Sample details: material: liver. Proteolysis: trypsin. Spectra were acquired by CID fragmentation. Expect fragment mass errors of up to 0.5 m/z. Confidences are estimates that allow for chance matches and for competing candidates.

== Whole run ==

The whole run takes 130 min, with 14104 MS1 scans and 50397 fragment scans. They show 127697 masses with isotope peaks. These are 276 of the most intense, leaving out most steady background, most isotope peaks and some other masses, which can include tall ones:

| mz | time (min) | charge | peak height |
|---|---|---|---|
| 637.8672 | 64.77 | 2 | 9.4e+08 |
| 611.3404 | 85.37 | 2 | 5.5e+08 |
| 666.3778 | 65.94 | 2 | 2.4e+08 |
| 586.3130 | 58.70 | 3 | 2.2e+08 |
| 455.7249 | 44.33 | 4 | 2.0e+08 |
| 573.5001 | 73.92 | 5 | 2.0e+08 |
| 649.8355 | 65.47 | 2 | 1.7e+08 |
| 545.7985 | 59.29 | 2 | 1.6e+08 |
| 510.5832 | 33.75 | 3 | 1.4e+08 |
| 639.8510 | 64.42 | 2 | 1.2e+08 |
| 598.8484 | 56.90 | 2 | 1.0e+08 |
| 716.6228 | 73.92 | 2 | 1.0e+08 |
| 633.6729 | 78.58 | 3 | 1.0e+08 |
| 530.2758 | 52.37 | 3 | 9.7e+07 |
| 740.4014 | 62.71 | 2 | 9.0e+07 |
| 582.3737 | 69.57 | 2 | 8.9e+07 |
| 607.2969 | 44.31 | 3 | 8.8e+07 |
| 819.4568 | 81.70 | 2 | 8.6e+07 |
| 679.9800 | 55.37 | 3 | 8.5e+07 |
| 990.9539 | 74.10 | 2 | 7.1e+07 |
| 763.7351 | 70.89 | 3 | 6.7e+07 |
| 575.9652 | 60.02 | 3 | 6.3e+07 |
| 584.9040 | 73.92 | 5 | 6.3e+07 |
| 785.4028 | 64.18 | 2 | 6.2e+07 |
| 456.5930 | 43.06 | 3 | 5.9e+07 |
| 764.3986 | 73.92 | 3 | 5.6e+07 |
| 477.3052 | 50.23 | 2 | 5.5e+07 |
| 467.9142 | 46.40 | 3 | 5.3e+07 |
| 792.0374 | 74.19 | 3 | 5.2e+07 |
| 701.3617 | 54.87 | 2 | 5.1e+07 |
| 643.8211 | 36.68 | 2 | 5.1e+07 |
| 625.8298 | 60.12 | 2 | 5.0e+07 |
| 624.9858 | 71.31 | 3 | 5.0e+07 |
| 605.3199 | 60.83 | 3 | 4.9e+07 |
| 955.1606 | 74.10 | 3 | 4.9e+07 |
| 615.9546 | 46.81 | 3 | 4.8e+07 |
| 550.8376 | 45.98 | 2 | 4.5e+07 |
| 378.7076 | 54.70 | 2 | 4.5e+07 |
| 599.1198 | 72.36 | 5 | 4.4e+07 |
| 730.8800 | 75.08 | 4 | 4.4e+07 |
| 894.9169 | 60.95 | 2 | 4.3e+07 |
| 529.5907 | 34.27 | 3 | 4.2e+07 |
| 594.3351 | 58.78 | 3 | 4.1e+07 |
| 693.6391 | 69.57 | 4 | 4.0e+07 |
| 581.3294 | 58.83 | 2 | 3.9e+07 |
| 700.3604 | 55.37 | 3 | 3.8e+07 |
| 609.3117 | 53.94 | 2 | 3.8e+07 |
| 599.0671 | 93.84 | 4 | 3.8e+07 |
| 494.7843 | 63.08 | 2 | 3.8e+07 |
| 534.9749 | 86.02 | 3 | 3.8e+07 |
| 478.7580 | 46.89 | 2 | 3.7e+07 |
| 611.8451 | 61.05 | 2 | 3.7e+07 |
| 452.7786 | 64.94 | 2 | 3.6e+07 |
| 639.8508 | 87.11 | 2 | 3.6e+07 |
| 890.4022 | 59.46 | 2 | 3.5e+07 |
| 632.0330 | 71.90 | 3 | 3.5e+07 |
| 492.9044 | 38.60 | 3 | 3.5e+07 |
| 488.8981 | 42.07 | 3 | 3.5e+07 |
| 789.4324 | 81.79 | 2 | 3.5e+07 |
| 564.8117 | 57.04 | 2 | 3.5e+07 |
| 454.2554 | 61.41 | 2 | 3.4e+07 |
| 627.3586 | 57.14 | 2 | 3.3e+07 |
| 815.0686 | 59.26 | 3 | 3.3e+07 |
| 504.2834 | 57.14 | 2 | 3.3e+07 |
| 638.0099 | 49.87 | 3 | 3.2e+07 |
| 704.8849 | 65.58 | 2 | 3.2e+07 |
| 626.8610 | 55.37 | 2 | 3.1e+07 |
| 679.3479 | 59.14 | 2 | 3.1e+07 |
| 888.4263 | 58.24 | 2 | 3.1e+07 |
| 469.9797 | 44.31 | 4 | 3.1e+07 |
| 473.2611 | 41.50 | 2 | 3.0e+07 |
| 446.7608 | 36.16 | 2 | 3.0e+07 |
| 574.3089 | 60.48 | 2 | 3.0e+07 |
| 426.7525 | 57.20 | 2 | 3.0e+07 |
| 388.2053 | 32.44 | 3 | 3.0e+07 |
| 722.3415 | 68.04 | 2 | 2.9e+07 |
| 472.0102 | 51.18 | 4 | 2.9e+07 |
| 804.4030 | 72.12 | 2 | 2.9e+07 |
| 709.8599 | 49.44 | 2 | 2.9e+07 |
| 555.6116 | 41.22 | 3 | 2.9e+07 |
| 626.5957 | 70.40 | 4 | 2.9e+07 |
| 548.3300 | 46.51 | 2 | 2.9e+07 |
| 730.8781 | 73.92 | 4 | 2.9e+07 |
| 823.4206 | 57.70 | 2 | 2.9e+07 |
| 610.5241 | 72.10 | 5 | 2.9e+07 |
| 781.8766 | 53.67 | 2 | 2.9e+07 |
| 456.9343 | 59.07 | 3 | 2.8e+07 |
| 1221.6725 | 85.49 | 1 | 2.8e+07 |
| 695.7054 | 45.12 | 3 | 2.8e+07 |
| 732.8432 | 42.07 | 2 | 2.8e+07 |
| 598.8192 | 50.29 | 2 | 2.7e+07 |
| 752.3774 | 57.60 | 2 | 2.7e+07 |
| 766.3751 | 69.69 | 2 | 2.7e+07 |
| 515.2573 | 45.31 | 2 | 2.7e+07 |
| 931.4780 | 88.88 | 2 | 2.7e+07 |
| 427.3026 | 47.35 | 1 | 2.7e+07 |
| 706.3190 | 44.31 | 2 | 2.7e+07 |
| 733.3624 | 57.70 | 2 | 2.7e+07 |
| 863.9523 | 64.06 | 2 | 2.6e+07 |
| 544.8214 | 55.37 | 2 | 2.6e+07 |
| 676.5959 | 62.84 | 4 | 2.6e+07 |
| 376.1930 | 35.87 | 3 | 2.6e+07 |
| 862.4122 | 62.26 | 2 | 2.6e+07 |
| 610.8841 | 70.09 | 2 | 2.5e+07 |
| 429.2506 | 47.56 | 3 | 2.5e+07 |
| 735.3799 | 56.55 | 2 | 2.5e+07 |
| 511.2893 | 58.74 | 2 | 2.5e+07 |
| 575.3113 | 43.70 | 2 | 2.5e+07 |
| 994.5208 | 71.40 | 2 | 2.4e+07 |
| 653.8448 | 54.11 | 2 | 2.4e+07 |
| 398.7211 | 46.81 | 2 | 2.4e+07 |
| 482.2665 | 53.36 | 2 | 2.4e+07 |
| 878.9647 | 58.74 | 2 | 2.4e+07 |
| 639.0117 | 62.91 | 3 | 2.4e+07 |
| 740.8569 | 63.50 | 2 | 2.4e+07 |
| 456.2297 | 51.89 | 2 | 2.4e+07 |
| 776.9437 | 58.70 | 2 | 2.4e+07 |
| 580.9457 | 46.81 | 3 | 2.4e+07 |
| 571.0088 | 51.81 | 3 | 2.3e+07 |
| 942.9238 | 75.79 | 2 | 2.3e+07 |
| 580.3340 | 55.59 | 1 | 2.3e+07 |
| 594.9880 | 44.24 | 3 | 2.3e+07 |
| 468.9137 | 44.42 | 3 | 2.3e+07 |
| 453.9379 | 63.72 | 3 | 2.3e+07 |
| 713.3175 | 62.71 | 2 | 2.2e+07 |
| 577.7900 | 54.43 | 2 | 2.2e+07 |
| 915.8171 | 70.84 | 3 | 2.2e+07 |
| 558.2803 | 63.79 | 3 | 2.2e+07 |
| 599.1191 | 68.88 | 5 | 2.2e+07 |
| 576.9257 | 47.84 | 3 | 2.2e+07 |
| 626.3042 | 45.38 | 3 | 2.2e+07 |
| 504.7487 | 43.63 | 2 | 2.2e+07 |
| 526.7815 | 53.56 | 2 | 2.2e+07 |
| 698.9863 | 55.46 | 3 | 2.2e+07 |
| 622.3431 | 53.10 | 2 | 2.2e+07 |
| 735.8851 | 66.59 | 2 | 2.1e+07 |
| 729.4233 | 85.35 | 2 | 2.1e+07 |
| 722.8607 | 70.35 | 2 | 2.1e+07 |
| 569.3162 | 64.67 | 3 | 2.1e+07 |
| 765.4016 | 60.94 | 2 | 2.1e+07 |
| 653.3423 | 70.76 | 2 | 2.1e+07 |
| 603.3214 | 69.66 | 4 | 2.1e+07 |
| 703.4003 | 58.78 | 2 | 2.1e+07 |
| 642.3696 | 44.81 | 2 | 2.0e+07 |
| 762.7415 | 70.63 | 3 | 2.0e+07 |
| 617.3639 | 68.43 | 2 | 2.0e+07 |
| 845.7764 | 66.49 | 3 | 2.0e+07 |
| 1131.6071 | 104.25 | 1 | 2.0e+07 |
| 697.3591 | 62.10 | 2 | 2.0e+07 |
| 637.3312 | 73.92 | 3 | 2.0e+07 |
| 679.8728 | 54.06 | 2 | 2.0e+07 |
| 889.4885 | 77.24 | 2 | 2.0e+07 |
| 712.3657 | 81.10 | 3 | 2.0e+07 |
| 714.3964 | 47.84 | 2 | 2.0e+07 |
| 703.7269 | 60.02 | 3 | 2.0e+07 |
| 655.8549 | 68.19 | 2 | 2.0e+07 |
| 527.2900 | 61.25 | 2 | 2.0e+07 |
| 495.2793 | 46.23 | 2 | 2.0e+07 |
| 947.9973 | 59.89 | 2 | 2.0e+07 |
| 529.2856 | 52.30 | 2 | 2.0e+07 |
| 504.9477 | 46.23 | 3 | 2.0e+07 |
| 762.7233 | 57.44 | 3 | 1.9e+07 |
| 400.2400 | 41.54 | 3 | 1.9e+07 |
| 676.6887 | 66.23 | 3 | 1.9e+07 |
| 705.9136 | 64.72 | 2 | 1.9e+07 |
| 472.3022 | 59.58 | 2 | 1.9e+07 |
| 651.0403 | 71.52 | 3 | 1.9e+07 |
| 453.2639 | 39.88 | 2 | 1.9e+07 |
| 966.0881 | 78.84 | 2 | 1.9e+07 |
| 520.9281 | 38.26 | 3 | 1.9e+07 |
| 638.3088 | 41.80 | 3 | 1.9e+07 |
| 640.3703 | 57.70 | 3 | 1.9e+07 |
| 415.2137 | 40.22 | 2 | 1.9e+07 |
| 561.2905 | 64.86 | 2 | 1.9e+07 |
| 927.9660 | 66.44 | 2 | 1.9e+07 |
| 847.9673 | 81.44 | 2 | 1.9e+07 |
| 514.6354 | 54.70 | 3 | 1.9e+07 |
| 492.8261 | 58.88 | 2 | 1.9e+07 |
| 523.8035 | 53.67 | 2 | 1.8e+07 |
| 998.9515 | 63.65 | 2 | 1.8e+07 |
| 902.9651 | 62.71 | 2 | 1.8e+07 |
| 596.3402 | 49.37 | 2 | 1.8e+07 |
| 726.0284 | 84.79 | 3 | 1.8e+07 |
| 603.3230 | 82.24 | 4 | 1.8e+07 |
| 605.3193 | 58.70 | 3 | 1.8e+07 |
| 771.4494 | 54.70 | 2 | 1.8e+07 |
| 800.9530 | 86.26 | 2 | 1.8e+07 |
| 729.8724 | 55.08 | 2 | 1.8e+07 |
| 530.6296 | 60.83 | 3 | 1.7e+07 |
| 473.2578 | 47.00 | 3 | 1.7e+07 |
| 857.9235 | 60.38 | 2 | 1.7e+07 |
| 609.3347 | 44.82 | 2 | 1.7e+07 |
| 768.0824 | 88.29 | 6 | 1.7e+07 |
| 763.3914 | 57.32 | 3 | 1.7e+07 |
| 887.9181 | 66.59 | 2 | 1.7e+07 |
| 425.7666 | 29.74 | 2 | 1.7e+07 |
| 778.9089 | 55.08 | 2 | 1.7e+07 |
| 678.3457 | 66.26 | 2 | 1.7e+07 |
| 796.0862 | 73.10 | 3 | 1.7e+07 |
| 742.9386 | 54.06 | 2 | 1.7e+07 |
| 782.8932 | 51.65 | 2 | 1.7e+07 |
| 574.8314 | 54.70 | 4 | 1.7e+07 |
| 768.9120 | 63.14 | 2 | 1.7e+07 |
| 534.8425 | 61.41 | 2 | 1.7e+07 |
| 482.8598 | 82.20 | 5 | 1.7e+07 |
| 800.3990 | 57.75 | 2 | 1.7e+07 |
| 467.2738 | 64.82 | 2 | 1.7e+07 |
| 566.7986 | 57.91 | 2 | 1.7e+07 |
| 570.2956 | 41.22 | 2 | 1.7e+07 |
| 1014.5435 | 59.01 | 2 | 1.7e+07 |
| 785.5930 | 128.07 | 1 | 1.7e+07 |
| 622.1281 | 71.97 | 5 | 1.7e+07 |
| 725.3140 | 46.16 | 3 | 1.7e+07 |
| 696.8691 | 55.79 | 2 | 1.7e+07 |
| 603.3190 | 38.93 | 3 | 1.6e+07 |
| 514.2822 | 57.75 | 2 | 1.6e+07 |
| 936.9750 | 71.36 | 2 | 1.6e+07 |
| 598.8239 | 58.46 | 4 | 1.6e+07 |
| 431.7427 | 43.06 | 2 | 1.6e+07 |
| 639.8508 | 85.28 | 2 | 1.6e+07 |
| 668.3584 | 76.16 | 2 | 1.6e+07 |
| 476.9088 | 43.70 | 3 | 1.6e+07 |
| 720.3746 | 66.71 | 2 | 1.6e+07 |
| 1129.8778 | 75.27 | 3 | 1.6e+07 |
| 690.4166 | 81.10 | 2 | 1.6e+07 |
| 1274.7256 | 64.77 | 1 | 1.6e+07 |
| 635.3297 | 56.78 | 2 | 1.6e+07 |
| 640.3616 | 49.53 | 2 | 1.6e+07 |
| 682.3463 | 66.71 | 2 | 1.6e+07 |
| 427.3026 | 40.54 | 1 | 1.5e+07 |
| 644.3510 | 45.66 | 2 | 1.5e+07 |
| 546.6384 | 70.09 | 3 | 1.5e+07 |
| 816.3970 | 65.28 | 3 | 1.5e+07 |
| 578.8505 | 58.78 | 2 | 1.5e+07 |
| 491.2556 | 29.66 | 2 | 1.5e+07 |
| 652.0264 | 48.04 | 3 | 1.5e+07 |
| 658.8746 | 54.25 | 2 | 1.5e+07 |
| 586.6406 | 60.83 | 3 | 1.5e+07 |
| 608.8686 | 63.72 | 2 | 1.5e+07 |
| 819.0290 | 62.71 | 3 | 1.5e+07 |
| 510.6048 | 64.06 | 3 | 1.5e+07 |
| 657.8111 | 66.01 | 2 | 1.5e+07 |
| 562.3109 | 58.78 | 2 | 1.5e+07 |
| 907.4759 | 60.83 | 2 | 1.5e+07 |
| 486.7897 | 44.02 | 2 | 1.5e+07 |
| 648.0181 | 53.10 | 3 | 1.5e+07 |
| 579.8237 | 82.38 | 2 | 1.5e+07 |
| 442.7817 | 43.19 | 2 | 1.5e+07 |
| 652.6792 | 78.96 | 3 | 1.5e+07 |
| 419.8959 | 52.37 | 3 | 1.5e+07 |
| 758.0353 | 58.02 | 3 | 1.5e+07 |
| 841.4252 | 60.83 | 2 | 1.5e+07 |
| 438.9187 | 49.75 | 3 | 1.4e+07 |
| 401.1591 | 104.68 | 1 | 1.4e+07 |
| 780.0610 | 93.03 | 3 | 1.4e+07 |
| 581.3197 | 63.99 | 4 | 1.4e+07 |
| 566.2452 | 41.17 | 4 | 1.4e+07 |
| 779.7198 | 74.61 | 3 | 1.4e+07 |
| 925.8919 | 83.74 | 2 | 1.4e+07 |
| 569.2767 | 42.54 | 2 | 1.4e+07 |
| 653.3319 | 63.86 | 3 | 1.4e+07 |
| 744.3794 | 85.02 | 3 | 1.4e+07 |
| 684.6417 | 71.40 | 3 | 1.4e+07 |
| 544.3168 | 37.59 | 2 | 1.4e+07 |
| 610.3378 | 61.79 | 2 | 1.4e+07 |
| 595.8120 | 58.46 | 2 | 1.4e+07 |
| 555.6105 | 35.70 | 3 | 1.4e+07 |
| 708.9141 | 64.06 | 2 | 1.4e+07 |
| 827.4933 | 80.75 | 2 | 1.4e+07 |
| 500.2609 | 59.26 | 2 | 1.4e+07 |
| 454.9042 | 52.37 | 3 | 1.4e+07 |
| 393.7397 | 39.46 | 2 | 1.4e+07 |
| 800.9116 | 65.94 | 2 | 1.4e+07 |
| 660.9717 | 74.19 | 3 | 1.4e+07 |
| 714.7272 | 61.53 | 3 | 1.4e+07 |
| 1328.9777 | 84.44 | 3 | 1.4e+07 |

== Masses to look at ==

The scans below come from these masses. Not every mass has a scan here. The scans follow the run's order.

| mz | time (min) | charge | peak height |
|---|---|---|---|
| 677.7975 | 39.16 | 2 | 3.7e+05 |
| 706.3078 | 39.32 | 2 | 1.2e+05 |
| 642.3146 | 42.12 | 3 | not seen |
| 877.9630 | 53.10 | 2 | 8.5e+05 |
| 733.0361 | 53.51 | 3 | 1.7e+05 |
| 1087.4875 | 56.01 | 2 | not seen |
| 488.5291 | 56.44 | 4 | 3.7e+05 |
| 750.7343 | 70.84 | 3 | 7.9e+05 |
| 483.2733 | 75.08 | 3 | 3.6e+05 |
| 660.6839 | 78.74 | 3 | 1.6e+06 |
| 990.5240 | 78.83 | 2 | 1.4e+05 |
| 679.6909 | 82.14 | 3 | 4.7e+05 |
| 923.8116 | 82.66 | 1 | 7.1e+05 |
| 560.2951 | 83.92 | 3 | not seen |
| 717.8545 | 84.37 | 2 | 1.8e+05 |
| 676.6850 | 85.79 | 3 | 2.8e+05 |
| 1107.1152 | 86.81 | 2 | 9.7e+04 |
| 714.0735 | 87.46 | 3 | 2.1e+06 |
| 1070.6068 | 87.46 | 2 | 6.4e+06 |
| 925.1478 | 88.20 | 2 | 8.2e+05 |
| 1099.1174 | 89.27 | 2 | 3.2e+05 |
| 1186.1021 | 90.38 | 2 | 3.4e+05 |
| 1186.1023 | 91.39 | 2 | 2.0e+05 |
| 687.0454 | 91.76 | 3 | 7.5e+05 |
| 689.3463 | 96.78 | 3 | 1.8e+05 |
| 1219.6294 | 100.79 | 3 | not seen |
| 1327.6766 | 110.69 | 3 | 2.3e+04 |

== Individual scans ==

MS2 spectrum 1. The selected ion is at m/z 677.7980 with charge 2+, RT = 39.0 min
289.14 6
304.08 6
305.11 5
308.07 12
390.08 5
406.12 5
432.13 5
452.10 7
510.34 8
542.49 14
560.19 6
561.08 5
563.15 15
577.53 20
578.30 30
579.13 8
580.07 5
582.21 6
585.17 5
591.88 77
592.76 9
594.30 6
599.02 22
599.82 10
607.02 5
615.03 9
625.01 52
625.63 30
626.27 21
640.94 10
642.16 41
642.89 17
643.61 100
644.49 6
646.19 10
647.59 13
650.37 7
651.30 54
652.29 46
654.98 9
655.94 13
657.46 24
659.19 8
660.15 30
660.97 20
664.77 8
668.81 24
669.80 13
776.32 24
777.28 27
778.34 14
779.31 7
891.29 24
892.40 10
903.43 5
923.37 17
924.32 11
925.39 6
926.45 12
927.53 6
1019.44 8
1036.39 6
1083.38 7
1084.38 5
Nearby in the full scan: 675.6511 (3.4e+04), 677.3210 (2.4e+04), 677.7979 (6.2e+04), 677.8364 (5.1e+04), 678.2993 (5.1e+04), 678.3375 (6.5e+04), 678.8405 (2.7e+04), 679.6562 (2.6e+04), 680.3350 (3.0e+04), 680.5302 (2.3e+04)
Identified fragments:
304.08	y2
432.13	b4
542.49	y8^2+
563.15	y4
642.16	y10^2+
659.19	y5-H2O
660.15	b6-H2O or y5-NH3
668.81	p-H2O^2+
776.32	y6
923.37	y7
924.32	y7 iso1
1083.38	y8
1084.38	y8 iso1
What it could be:
1) AEAC(+57.02)FVNC(+57.02)VER, very strong

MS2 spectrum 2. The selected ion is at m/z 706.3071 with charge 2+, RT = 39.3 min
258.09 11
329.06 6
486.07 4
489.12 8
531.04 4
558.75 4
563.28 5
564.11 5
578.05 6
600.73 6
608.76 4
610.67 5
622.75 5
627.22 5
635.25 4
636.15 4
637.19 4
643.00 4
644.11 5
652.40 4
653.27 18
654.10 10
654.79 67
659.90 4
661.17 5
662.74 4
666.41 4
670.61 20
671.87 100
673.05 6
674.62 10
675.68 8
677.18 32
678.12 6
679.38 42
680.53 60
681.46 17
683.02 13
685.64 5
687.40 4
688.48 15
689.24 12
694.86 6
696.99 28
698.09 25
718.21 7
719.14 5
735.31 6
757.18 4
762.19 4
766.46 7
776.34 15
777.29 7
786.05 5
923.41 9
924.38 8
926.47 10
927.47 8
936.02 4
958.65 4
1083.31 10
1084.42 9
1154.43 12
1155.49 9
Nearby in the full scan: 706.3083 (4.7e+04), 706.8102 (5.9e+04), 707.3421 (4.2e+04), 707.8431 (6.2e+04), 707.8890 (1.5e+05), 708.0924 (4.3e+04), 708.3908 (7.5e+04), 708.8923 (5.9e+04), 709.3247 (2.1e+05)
Compared with scan 1, the neutral mass is about 57.02 Da heavier. Shared peaks include scan 1's y4, y6, y7 and y8. Shifted by that mass: scan 1's b4 to 489.12.
Identified fragments:
258.09	b2
329.06	b3
489.12	b4
563.28	y4
636.15	b5
677.18	y5
678.12	y5 iso1
735.31	b6
776.34	y6
777.29	y6 iso1
923.41	y7
1083.31	y8
1154.43	y9
1155.49	y9 iso1
What it could be:
1) (+57.02)-AEAC(+57.02)FVNC(+57.02)VER, weak
2) AE(+57.02)AC(+57.02)FVNC(+57.02)VER, very weak
Same sequence; the site is what is uncertain.

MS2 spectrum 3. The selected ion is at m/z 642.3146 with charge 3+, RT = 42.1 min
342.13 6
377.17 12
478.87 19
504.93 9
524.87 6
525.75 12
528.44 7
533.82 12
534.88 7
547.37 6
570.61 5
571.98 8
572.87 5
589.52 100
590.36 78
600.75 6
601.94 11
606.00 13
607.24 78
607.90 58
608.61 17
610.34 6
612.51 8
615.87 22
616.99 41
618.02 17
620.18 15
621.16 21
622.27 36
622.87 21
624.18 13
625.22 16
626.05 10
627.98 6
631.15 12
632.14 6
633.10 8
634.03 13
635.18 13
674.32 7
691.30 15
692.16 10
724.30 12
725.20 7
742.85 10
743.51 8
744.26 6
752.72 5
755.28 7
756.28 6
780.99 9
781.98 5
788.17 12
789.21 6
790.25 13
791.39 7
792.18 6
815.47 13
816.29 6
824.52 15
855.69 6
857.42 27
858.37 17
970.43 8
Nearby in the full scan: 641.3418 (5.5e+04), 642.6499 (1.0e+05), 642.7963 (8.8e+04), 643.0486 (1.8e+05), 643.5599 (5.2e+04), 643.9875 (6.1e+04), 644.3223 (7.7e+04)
Identified fragments: nothing assigned
What it could be: no reliable match

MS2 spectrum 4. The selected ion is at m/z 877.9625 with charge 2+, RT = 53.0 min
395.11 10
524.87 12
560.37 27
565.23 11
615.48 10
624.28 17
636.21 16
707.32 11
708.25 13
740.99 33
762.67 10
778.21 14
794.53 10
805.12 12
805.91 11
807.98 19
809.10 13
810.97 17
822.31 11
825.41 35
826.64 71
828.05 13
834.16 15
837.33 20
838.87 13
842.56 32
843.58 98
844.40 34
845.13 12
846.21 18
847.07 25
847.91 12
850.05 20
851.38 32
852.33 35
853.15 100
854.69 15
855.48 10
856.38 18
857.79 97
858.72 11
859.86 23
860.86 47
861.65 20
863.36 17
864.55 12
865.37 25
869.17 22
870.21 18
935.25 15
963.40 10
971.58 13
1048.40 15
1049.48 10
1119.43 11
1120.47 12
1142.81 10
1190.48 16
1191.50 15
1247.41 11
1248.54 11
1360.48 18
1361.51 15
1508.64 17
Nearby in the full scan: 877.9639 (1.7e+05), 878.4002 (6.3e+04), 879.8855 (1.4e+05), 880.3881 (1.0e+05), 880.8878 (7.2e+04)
Identified fragments: nothing assigned
What it could be: no peptide assigned

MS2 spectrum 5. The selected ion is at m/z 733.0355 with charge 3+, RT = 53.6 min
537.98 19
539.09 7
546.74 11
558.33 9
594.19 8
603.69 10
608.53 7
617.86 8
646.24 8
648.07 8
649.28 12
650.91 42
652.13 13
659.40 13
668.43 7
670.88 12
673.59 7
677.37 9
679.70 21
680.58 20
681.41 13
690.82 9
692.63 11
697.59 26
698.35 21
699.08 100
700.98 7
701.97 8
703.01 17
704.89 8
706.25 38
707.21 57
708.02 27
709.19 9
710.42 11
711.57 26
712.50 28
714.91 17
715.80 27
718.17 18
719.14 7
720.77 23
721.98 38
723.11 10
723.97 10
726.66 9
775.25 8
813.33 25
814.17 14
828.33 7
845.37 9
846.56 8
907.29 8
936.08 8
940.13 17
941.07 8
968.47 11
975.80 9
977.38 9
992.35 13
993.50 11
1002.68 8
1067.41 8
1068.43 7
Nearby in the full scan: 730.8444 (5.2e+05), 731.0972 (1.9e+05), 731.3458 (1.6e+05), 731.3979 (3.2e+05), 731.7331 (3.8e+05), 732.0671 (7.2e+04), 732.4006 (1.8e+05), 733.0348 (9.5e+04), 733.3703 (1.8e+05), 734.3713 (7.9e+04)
Identified fragments:
546.74	b10^2+
558.33	y5
603.69	b11^2+ or y10^2+
659.40	y6
700.98	y11^2+
828.33	y7-NH3
845.37	y7
940.13	y16^2+
968.47	y17^2+ or b17-H2O^2+
977.38	b17^2+
992.35	y8
993.50	y8 iso1
What it could be:
1) FNGGGHINH(+57.02)TIFWTNLSPK, very weak

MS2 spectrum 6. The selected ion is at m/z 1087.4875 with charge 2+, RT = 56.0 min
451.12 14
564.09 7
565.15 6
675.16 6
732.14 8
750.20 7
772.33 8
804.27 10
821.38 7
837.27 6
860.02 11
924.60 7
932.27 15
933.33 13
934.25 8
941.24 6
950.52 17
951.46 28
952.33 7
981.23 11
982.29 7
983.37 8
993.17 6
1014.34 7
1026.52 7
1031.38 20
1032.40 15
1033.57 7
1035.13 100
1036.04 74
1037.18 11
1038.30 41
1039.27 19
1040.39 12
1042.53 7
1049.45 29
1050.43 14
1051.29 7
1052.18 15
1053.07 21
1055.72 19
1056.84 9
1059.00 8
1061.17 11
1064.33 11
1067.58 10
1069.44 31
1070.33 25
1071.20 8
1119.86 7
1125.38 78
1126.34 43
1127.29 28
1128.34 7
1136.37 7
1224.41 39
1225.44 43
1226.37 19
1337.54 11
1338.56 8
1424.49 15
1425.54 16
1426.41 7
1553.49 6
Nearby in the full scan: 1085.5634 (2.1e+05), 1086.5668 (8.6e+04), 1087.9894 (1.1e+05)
Identified fragments: nothing assigned
What it could be: no peptide assigned

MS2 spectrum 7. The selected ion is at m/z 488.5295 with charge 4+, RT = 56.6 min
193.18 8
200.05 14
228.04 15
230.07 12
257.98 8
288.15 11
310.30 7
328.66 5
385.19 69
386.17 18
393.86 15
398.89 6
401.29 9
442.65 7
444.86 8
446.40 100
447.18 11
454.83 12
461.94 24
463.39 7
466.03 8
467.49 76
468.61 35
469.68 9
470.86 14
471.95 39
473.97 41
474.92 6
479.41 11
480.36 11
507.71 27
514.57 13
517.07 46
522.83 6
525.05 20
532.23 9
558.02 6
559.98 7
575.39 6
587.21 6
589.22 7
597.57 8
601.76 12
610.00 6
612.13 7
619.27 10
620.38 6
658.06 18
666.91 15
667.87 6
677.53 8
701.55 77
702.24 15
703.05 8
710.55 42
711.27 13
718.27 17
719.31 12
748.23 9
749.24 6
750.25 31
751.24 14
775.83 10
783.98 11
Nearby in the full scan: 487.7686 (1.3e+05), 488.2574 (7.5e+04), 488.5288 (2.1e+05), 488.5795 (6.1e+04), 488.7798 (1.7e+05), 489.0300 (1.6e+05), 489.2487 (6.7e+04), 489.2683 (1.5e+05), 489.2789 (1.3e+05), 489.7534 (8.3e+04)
Identified fragments:
193.18	y3^2+
288.15	y2
310.30	y5^2+
385.19	y3
386.17	y3 iso1
473.97	b12^3+
532.23	y4
619.27	y5
658.06	b11-H2O^2+
666.91	b11^2+
701.55	b12-H2O^2+
710.55	b12^2+
783.98	b13^2+
What it could be:
1) (+57.02)-IIKPC(+57.02)NHVLSLSFPIR, very weak
2) IIKPC(+57.02)NH(+57.02)VLSLSFPIR, very weak
Same sequence; the site is what is uncertain.

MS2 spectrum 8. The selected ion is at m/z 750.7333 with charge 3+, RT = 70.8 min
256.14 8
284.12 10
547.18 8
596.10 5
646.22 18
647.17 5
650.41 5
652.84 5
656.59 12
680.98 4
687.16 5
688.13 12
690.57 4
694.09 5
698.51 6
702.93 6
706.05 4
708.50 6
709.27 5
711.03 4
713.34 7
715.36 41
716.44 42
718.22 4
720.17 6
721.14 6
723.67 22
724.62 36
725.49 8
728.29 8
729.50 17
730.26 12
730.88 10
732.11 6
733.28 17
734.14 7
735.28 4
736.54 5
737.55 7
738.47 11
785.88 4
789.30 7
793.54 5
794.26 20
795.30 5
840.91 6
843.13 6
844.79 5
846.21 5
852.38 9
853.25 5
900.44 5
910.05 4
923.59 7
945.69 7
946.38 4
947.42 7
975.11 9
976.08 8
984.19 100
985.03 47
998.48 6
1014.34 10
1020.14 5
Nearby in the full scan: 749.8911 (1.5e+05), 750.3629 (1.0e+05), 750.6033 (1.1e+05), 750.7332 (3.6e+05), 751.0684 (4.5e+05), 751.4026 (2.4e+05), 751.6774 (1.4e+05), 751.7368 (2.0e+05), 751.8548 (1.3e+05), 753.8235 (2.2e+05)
Identified fragments:
256.14	a2
284.12	b2
547.18	y5
646.22	y6
647.17	y6 iso1
656.59	y19^3+
688.13	y20-H2O^3+
702.93	b13^2+
794.26	b15-H2O^2+ or b15-NH3^2+
852.38	b16^2+
910.05	b17^2+
945.69	b18^2+
947.42	y9
975.11	y19-H2O^2+
984.19	y19^2+
What it could be:
1) (+57.02)-LIPPFHAASAQLTSLVDADAR, very weak

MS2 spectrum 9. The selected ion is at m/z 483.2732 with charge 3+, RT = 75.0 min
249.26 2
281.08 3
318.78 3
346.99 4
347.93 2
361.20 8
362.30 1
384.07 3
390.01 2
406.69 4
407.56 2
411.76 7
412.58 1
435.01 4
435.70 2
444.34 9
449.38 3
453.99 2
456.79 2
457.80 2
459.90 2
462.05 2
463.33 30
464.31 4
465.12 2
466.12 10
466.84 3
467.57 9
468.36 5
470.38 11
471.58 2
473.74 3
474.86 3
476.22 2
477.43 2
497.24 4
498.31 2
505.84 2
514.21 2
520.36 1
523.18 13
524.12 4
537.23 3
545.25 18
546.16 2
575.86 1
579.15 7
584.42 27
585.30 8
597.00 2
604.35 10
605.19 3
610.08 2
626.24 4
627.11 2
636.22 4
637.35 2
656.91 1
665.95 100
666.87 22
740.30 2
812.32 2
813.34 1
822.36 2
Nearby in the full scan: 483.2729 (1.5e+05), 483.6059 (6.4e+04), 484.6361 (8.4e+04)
Identified fragments:
281.08	y2
318.78	y5^2+
384.07	b3
406.69	b6^2+
411.76	y6^2+
444.34	b10^3+
463.33	b7^2+
467.57	y7-H2O^2+ or y7-NH3^2+
497.24	b4
523.18	y4
524.12	y4 iso1
584.42	b9^2+
626.24	b5
636.22	y5
637.35	y5 iso1
665.95	b10^2+
812.32	b6
813.34	b6 iso1
What it could be:
1) RNLIEWLNKYV, very strong

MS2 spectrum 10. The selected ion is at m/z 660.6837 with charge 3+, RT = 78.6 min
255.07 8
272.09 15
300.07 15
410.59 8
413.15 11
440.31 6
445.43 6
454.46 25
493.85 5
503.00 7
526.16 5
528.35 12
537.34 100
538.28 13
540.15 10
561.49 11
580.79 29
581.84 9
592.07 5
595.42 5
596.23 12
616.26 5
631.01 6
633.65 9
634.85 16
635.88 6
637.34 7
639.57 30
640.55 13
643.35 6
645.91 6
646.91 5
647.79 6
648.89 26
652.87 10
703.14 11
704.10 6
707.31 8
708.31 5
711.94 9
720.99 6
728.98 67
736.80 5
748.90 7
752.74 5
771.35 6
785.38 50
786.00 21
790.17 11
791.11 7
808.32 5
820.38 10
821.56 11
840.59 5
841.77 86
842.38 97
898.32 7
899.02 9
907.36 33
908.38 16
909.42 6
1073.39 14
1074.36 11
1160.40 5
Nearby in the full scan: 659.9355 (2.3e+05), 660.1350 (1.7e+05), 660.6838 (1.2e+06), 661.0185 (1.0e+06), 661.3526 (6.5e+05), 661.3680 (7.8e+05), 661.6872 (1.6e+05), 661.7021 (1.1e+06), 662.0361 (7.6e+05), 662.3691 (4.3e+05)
Identified fragments:
410.59	b7^2+
454.46	b8^2+
503.00	b9^2+
537.34	y8^2+
540.15	y4
580.79	y9^2+
596.23	b10^2+
637.34	y10^2+
639.57	b11^2+
703.14	y5
704.10	y5 iso1
707.31	b6
711.94	b12-H2O^2+
720.99	b12^2+
771.35	b13^2+
790.17	y6
791.11	y6 iso1
820.38	b7
907.36	b8
908.38	b8 iso1
1073.39	y8
1074.36	y8 iso1
1160.40	y9
What it could be:
1) FHVPLLLSPWSYTTYR, very strong

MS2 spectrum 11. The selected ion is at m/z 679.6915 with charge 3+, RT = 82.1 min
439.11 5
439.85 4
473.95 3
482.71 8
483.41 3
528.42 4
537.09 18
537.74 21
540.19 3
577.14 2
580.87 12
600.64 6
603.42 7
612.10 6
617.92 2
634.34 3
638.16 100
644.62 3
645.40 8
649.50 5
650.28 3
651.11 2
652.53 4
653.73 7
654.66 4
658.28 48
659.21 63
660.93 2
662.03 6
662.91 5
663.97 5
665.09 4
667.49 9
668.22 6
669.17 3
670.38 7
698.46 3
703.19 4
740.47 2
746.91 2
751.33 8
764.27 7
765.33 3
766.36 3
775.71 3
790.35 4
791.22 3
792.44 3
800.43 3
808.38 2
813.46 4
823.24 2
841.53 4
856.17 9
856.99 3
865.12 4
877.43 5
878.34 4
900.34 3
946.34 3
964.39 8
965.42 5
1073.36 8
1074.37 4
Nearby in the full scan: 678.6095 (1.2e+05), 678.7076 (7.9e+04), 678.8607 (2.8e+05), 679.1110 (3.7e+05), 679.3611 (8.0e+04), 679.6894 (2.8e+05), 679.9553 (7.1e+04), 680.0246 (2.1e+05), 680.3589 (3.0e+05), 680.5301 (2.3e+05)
Against scan 10, the neutral mass is about 57.02 Da heavier. Recurring here: that scan's y4, y5, y8, y8^2+ and y9^2+. Shifted by that mass, divided by the ion's charge: scan 10's b6 to 764.27, b7 to 877.43, b8 to 964.39, b8^2+ to 482.71.
Identified fragments:
482.71	b8^2+
537.74	y8^2+
540.19	y4
580.87	y9^2+
659.21	b11-H2O^2+ or b11-NH3^2+
667.49	b11^2+
703.19	y5
764.27	b6
765.33	b6 iso1
877.43	b7
878.34	b7 iso1
964.39	b8
965.42	b8 iso1
1073.36	y8
1074.37	y8 iso1
What it could be:
1) (+57.02)-FHVPLLLSPWSYTTYR, moderate
2) FH(+57.02)VPLLLSPWSYTTYR, very weak
Same sequence; the site is what is uncertain.

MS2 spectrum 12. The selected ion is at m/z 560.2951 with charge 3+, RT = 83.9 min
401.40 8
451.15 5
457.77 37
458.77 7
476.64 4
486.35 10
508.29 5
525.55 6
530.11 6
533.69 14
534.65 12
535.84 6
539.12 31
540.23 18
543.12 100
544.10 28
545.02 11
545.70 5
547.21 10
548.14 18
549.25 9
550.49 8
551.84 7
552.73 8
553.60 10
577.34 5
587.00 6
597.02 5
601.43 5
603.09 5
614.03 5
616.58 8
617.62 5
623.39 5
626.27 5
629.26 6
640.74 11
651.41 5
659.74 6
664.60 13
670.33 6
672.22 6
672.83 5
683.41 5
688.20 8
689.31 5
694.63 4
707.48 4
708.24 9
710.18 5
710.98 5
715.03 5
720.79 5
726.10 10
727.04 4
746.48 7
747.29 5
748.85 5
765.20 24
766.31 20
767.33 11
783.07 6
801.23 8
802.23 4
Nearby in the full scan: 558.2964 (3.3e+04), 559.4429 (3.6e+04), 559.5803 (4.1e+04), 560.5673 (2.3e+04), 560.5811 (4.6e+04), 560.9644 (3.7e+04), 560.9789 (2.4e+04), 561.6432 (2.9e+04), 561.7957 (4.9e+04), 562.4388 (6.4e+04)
Identified fragments:
457.77	b9^2+
486.35	b10^2+
708.24	y6
765.20	y7
801.23	b8
802.23	b8 iso1
What it could be:
1) MGISVLEALGDGEFIK, strong

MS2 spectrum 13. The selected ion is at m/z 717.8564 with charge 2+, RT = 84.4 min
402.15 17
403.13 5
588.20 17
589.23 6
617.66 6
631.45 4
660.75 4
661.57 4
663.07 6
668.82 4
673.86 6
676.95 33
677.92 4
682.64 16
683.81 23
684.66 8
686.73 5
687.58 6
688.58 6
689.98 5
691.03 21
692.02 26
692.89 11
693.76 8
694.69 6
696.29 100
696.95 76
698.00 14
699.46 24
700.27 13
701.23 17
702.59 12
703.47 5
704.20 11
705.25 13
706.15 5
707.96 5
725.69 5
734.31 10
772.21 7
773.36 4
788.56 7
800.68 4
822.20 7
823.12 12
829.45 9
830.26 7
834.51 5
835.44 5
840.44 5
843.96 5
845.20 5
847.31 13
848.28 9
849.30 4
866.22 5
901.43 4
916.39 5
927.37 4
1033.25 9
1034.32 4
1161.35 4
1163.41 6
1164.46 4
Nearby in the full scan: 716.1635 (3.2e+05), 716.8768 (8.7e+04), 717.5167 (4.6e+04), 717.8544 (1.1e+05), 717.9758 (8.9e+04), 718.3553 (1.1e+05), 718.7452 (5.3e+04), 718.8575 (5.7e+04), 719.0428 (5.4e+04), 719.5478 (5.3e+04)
Identified fragments:
402.15	y4
403.13	y4 iso1
588.20	y5
589.23	y5 iso1
663.07	b5
701.23	y6
734.31	b6
772.21	y7
773.36	y7 iso1
847.31	b7
848.28	b7 iso1
901.43	y8
1033.25	b8
1034.32	b8 iso1
1161.35	b10
1163.41	y10
1164.46	y10 iso1
What it could be:
1) (+57.02)-DVDFEAIWGAVR, very weak

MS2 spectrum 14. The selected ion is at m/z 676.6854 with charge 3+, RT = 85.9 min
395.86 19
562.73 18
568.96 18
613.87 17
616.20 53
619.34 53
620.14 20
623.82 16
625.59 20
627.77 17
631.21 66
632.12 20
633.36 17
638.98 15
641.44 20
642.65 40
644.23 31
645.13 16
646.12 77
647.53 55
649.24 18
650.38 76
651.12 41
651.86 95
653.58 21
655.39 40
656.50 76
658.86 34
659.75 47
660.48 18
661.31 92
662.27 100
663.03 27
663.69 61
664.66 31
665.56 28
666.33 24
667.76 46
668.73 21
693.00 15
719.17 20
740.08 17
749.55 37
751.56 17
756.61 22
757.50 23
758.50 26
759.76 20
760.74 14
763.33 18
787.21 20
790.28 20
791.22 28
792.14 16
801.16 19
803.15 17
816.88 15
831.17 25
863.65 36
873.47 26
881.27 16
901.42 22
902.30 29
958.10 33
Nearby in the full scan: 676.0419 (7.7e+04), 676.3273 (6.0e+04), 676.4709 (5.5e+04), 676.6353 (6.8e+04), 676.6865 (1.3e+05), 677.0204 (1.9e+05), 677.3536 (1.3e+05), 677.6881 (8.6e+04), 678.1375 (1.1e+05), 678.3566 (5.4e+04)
Identified fragments:
562.73	b10^2+
619.34	b11^2+
631.21	y10^2+
644.23	y5
645.13	y5 iso1
649.24	b6-H2O
693.00	b12^2+
791.22	y6
792.14	y6 iso1
816.88	y13^2+
863.65	b15^2+
881.27	b8
902.30	y15^2+
What it could be:
1) (-17.03)-QIGNRDTLWGLFNNLQR, very strong

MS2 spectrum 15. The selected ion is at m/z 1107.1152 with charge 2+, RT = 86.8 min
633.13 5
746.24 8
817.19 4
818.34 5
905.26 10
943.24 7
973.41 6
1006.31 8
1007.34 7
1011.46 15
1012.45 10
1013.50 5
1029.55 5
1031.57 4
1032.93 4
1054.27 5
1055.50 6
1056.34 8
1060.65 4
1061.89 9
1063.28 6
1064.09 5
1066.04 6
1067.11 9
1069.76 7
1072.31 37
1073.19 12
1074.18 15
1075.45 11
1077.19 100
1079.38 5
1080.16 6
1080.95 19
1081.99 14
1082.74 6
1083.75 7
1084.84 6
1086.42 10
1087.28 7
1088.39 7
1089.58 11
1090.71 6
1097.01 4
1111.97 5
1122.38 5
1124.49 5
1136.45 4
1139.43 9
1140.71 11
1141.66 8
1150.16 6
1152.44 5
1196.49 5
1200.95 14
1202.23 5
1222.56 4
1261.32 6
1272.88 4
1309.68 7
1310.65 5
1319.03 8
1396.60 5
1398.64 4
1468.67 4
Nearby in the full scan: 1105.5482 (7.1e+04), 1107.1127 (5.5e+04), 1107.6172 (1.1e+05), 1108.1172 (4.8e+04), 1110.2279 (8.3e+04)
Identified fragments:
633.13	b5
746.24	b6
817.19	b7
905.26	y17^2+
943.24	b9-H2O
1011.46	y9
1012.45	y9 iso1
1056.34	b10-H2O
1139.43	y10
1309.68	y12
1310.65	y12 iso1
1396.60	y13
What it could be:
1) (+57.02)-M(+15.99)ISDLIASGIQPLQNLSVLK, weak

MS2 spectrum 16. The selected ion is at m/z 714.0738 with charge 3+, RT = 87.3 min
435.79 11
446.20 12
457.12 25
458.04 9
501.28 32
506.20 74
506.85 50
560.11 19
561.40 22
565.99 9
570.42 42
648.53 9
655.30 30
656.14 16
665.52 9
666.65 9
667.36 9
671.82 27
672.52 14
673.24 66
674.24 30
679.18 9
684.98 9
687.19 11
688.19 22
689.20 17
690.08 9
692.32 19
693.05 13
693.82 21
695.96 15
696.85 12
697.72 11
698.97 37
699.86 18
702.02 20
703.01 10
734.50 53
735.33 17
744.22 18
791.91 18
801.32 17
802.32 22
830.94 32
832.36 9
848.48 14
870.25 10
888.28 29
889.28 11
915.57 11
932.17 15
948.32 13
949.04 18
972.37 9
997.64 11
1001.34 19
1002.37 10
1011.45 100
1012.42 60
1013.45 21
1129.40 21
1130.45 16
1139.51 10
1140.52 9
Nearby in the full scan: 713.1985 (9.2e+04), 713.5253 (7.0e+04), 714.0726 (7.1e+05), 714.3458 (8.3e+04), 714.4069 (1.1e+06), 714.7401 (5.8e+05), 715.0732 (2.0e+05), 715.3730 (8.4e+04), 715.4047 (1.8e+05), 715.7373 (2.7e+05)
Identified fragments:
446.20	y4
501.28	b10^2+
506.20	y9^2+
560.11	b5
570.42	y10^2+
655.30	y12^2+
673.24	y6 or b6
698.97	y13^2+
734.50	y14^2+ or b14^2+
744.22	b7
801.32	y7
870.25	b9-H2O
888.28	b9
889.28	b9 iso1
948.32	y18^2+
997.64	b19^2+
1001.34	b10
1002.37	b10 iso1
1011.45	y9
1012.42	y9 iso1
1129.40	b11
1130.45	b11 iso1
1139.51	y10
1140.52	y10 iso1
What it could be:
1) MISDLIASGIQPLQNLSVLK, very strong

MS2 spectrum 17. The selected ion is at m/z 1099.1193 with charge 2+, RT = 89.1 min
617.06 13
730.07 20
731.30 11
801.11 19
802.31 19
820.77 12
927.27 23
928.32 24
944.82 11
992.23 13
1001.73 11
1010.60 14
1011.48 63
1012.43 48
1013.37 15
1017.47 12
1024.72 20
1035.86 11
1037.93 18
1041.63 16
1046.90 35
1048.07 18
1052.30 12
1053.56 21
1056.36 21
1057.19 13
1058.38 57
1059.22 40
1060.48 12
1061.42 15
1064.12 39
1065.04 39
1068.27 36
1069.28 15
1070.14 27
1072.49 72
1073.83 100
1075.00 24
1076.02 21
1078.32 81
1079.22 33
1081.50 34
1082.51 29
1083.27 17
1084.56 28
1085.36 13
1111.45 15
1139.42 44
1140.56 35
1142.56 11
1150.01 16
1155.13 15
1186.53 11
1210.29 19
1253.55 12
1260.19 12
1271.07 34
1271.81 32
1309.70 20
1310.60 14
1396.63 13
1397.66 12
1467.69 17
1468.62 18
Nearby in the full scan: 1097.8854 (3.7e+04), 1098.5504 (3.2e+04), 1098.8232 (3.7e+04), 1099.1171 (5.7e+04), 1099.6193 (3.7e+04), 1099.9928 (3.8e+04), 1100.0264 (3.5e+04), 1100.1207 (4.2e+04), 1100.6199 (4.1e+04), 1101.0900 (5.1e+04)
Identified fragments:
617.06	b5
730.07	b6
801.11	b7 or y7
927.27	b9-H2O
1011.48	y9
1012.43	y9 iso1
1058.38	b10
1059.22	b10 iso1
1139.42	y10
1140.56	y10 iso1
1186.53	b11
1309.70	y12
1310.60	y12 iso1
1396.63	b13 or y13
1467.69	y14
1468.62	y14 iso1
What it could be:
1) (+57.02)-MISDLIASGIQPLQNLSVLK, very weak

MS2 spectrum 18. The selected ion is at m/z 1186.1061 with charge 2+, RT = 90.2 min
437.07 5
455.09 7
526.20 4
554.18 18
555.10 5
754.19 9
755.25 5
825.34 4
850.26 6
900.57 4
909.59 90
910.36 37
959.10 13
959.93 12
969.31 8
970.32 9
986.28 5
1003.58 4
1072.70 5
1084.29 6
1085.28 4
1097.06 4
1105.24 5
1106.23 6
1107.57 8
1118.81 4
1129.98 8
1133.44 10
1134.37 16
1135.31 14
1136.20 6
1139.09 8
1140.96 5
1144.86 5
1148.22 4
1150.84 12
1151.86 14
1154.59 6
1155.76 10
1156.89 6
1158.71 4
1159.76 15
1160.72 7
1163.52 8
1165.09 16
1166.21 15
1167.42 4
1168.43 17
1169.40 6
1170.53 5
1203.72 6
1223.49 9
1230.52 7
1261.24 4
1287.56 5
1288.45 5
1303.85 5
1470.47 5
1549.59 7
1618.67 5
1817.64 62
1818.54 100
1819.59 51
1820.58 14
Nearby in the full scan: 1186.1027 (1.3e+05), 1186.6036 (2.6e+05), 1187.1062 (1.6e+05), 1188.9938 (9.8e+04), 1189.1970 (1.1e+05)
Identified fragments: nothing assigned
What it could be: no peptide assigned

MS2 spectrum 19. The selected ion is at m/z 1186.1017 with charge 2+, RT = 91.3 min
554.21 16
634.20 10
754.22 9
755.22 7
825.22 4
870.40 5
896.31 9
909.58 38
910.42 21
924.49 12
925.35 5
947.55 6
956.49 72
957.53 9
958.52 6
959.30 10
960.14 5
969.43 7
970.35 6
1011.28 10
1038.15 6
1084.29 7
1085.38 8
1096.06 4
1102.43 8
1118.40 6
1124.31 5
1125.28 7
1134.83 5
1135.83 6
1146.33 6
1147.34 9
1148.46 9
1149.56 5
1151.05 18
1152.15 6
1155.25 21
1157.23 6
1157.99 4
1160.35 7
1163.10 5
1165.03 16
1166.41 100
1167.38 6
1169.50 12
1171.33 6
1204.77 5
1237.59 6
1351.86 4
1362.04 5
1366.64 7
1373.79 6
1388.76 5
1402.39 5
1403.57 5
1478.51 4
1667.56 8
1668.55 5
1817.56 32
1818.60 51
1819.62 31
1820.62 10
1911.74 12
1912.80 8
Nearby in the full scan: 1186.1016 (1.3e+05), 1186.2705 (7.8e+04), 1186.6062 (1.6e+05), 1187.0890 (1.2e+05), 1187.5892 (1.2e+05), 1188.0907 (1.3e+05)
Identified fragments: nothing assigned
What it could be: no peptide assigned

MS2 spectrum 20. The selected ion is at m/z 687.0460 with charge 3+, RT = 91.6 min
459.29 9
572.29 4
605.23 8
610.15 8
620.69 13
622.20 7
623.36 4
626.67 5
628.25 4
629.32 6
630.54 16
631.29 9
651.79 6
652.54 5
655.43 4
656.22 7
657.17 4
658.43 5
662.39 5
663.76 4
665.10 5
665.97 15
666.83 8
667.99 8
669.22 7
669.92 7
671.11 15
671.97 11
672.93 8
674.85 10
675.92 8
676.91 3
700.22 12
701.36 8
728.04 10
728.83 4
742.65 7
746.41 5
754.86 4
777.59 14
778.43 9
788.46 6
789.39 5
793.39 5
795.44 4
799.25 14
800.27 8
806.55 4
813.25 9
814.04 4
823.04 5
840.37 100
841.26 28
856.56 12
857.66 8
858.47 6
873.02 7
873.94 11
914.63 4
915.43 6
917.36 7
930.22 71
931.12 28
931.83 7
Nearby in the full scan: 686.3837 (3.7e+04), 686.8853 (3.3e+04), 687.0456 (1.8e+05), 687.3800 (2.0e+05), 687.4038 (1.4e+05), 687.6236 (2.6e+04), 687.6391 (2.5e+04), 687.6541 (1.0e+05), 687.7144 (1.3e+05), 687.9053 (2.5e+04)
Identified fragments:
605.23	b6
629.32	y5
671.11	y11^2+ or b12-H2O^2+
700.22	y6
728.04	y12^2+
777.59	y13^2+
799.25	y7
800.27	y7 iso1
813.25	y14^2+
856.56	y15^2+
930.22	y16^2+
What it could be:
1) SIFSAVLD(+57.02)ELKVAQAPWK, very weak
2) SIFSAVLDE(+57.02)LKVAQAPWK, very weak
3) SIFSAVLDELK(+57.02)VAQAPWK, very weak
Same sequence; the site is what is uncertain.

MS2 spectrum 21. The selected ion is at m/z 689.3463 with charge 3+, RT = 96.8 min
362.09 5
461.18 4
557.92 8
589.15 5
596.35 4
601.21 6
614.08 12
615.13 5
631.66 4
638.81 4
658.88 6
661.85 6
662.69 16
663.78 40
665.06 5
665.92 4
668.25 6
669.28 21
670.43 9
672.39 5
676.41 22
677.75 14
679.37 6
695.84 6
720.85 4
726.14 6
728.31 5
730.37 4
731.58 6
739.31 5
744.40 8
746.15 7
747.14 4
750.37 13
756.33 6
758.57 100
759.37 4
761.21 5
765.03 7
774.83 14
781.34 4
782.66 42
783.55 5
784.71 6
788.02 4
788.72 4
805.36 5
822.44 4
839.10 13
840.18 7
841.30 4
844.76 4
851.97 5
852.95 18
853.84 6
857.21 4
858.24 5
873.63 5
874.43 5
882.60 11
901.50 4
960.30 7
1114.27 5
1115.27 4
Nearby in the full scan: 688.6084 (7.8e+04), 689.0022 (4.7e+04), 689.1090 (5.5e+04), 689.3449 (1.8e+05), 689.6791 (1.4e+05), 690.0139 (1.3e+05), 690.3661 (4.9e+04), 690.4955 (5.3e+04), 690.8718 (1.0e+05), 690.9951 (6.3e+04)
Identified fragments:
461.18	y4
557.92	b9^2+
614.08	b10^2+ or b5-NH3
661.85	y11^2+
676.41	y6
744.40	b6
782.66	y13^2+
852.95	b14^2+
882.60	y15^2+
What it could be:
1) (+57.02)-NMAEQIIQEIYSQVQSK, moderate
2) NM(+57.02)AEQIIQEIYSQVQSK, very weak
Same sequence; the site is what is uncertain.

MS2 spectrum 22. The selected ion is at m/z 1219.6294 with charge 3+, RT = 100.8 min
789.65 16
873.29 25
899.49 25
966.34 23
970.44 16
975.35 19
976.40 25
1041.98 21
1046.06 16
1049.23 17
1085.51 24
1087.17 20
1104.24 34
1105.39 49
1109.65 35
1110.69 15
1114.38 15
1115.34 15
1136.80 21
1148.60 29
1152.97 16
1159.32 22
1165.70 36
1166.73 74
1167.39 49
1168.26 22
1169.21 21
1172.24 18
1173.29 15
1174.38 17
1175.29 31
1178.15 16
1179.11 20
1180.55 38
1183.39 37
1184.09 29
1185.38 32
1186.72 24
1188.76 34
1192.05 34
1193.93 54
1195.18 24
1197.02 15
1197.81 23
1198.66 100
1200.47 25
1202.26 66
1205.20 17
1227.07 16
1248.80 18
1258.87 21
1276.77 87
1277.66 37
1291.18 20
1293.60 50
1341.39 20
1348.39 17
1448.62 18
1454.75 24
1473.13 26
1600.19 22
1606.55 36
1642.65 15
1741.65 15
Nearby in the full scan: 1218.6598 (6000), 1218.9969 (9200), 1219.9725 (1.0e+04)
Identified fragments: nothing assigned
What it could be: none found

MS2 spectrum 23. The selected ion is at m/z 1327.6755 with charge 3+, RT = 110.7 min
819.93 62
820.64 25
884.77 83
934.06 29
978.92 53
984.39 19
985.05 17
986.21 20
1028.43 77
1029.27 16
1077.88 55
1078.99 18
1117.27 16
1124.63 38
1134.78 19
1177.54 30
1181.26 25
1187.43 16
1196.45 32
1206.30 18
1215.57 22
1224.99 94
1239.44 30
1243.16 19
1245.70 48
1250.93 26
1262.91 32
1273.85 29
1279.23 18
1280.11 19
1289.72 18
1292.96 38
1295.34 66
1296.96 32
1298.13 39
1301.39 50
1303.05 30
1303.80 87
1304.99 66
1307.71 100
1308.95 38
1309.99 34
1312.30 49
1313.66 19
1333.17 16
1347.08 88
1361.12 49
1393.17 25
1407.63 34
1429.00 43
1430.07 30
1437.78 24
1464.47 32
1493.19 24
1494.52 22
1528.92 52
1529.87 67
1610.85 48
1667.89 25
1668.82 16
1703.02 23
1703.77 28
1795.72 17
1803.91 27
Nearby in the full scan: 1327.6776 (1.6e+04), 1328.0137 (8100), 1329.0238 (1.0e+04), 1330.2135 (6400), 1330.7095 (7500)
Identified fragments:
934.06	y18^2+
984.39	y19^2+
1028.43	y20^2+
1077.88	y21^2+
1177.54	y23^2+
1239.44	b11
1245.70	y35^3+
1298.13	y25^2+
1303.80	b24-H2O^2+
1429.00	y27^2+
1493.19	y28^2+
1528.92	y29^2+
1667.89	y31^2+
1703.77	y32^2+
1803.91	y34^2+
What it could be:
1) VFQSNAN(+0.98)YAENFIQSIVSTVEPALRQEATLVVGGDGR, very weak
2) VFQSNANYAEN(+0.98)FIQSIVSTVEPALRQEATLVVGGDGR, very weak
3) VFQSNANYAENFIQSIVSTVEPALRQEATLVVGGDGR selected as M+1, very weak
4) VFQSN(+0.98)ANYAENFIQSIVSTVEPALRQEATLVVGGDGR, very weak

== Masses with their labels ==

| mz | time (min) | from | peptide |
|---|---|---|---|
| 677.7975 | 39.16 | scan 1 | AEAC(+57.02)FVNC(+57.02)VER |
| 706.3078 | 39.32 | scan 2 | (+57.02)-AEAC(+57.02)FVNC(+57.02)VER (uncertain) |
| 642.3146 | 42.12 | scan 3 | unknown |
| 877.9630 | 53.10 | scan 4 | unknown |
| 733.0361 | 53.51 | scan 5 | FNGGGHINH(+57.02)TIFWTNLSPK (only a guess) |
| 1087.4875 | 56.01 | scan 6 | unknown |
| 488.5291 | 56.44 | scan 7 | (+57.02)-IIKPC(+57.02)NHVLSLSFPIR (only a guess) |
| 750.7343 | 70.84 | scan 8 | (+57.02)-LIPPFHAASAQLTSLVDADAR (only a guess) |
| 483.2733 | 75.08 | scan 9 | RNLIEWLNKYV |
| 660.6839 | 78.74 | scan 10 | FHVPLLLSPWSYTTYR |
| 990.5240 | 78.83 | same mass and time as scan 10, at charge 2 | FHVPLLLSPWSYTTYR |
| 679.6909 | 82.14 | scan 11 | (+57.02)-FHVPLLLSPWSYTTYR (uncertain) |
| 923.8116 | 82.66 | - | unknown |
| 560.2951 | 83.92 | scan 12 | MGISVLEALGDGEFIK |
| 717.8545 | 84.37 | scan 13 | (+57.02)-DVDFEAIWGAVR (only a guess) |
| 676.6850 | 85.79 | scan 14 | (-17.03)-QIGNRDTLWGLFNNLQR |
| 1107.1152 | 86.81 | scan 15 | (+57.02)-M(+15.99)ISDLIASGIQPLQNLSVLK (only a guess) |
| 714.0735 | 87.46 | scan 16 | MISDLIASGIQPLQNLSVLK |
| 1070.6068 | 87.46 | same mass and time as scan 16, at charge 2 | MISDLIASGIQPLQNLSVLK |
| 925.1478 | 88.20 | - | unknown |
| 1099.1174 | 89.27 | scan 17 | (+57.02)-MISDLIASGIQPLQNLSVLK (only a guess) |
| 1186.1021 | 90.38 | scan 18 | unknown |
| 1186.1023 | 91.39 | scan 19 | unknown |
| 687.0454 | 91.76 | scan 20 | SIFSAVLD(+57.02)ELKVAQAPWK (only a guess) |
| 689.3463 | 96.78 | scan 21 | (+57.02)-NMAEQIIQEIYSQVQSK (uncertain) |
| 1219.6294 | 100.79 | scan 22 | unknown |
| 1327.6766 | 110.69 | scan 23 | VFQSNAN(+0.98)YAENFIQSIVSTVEPALRQEATLVVGGDGR (only a guess) |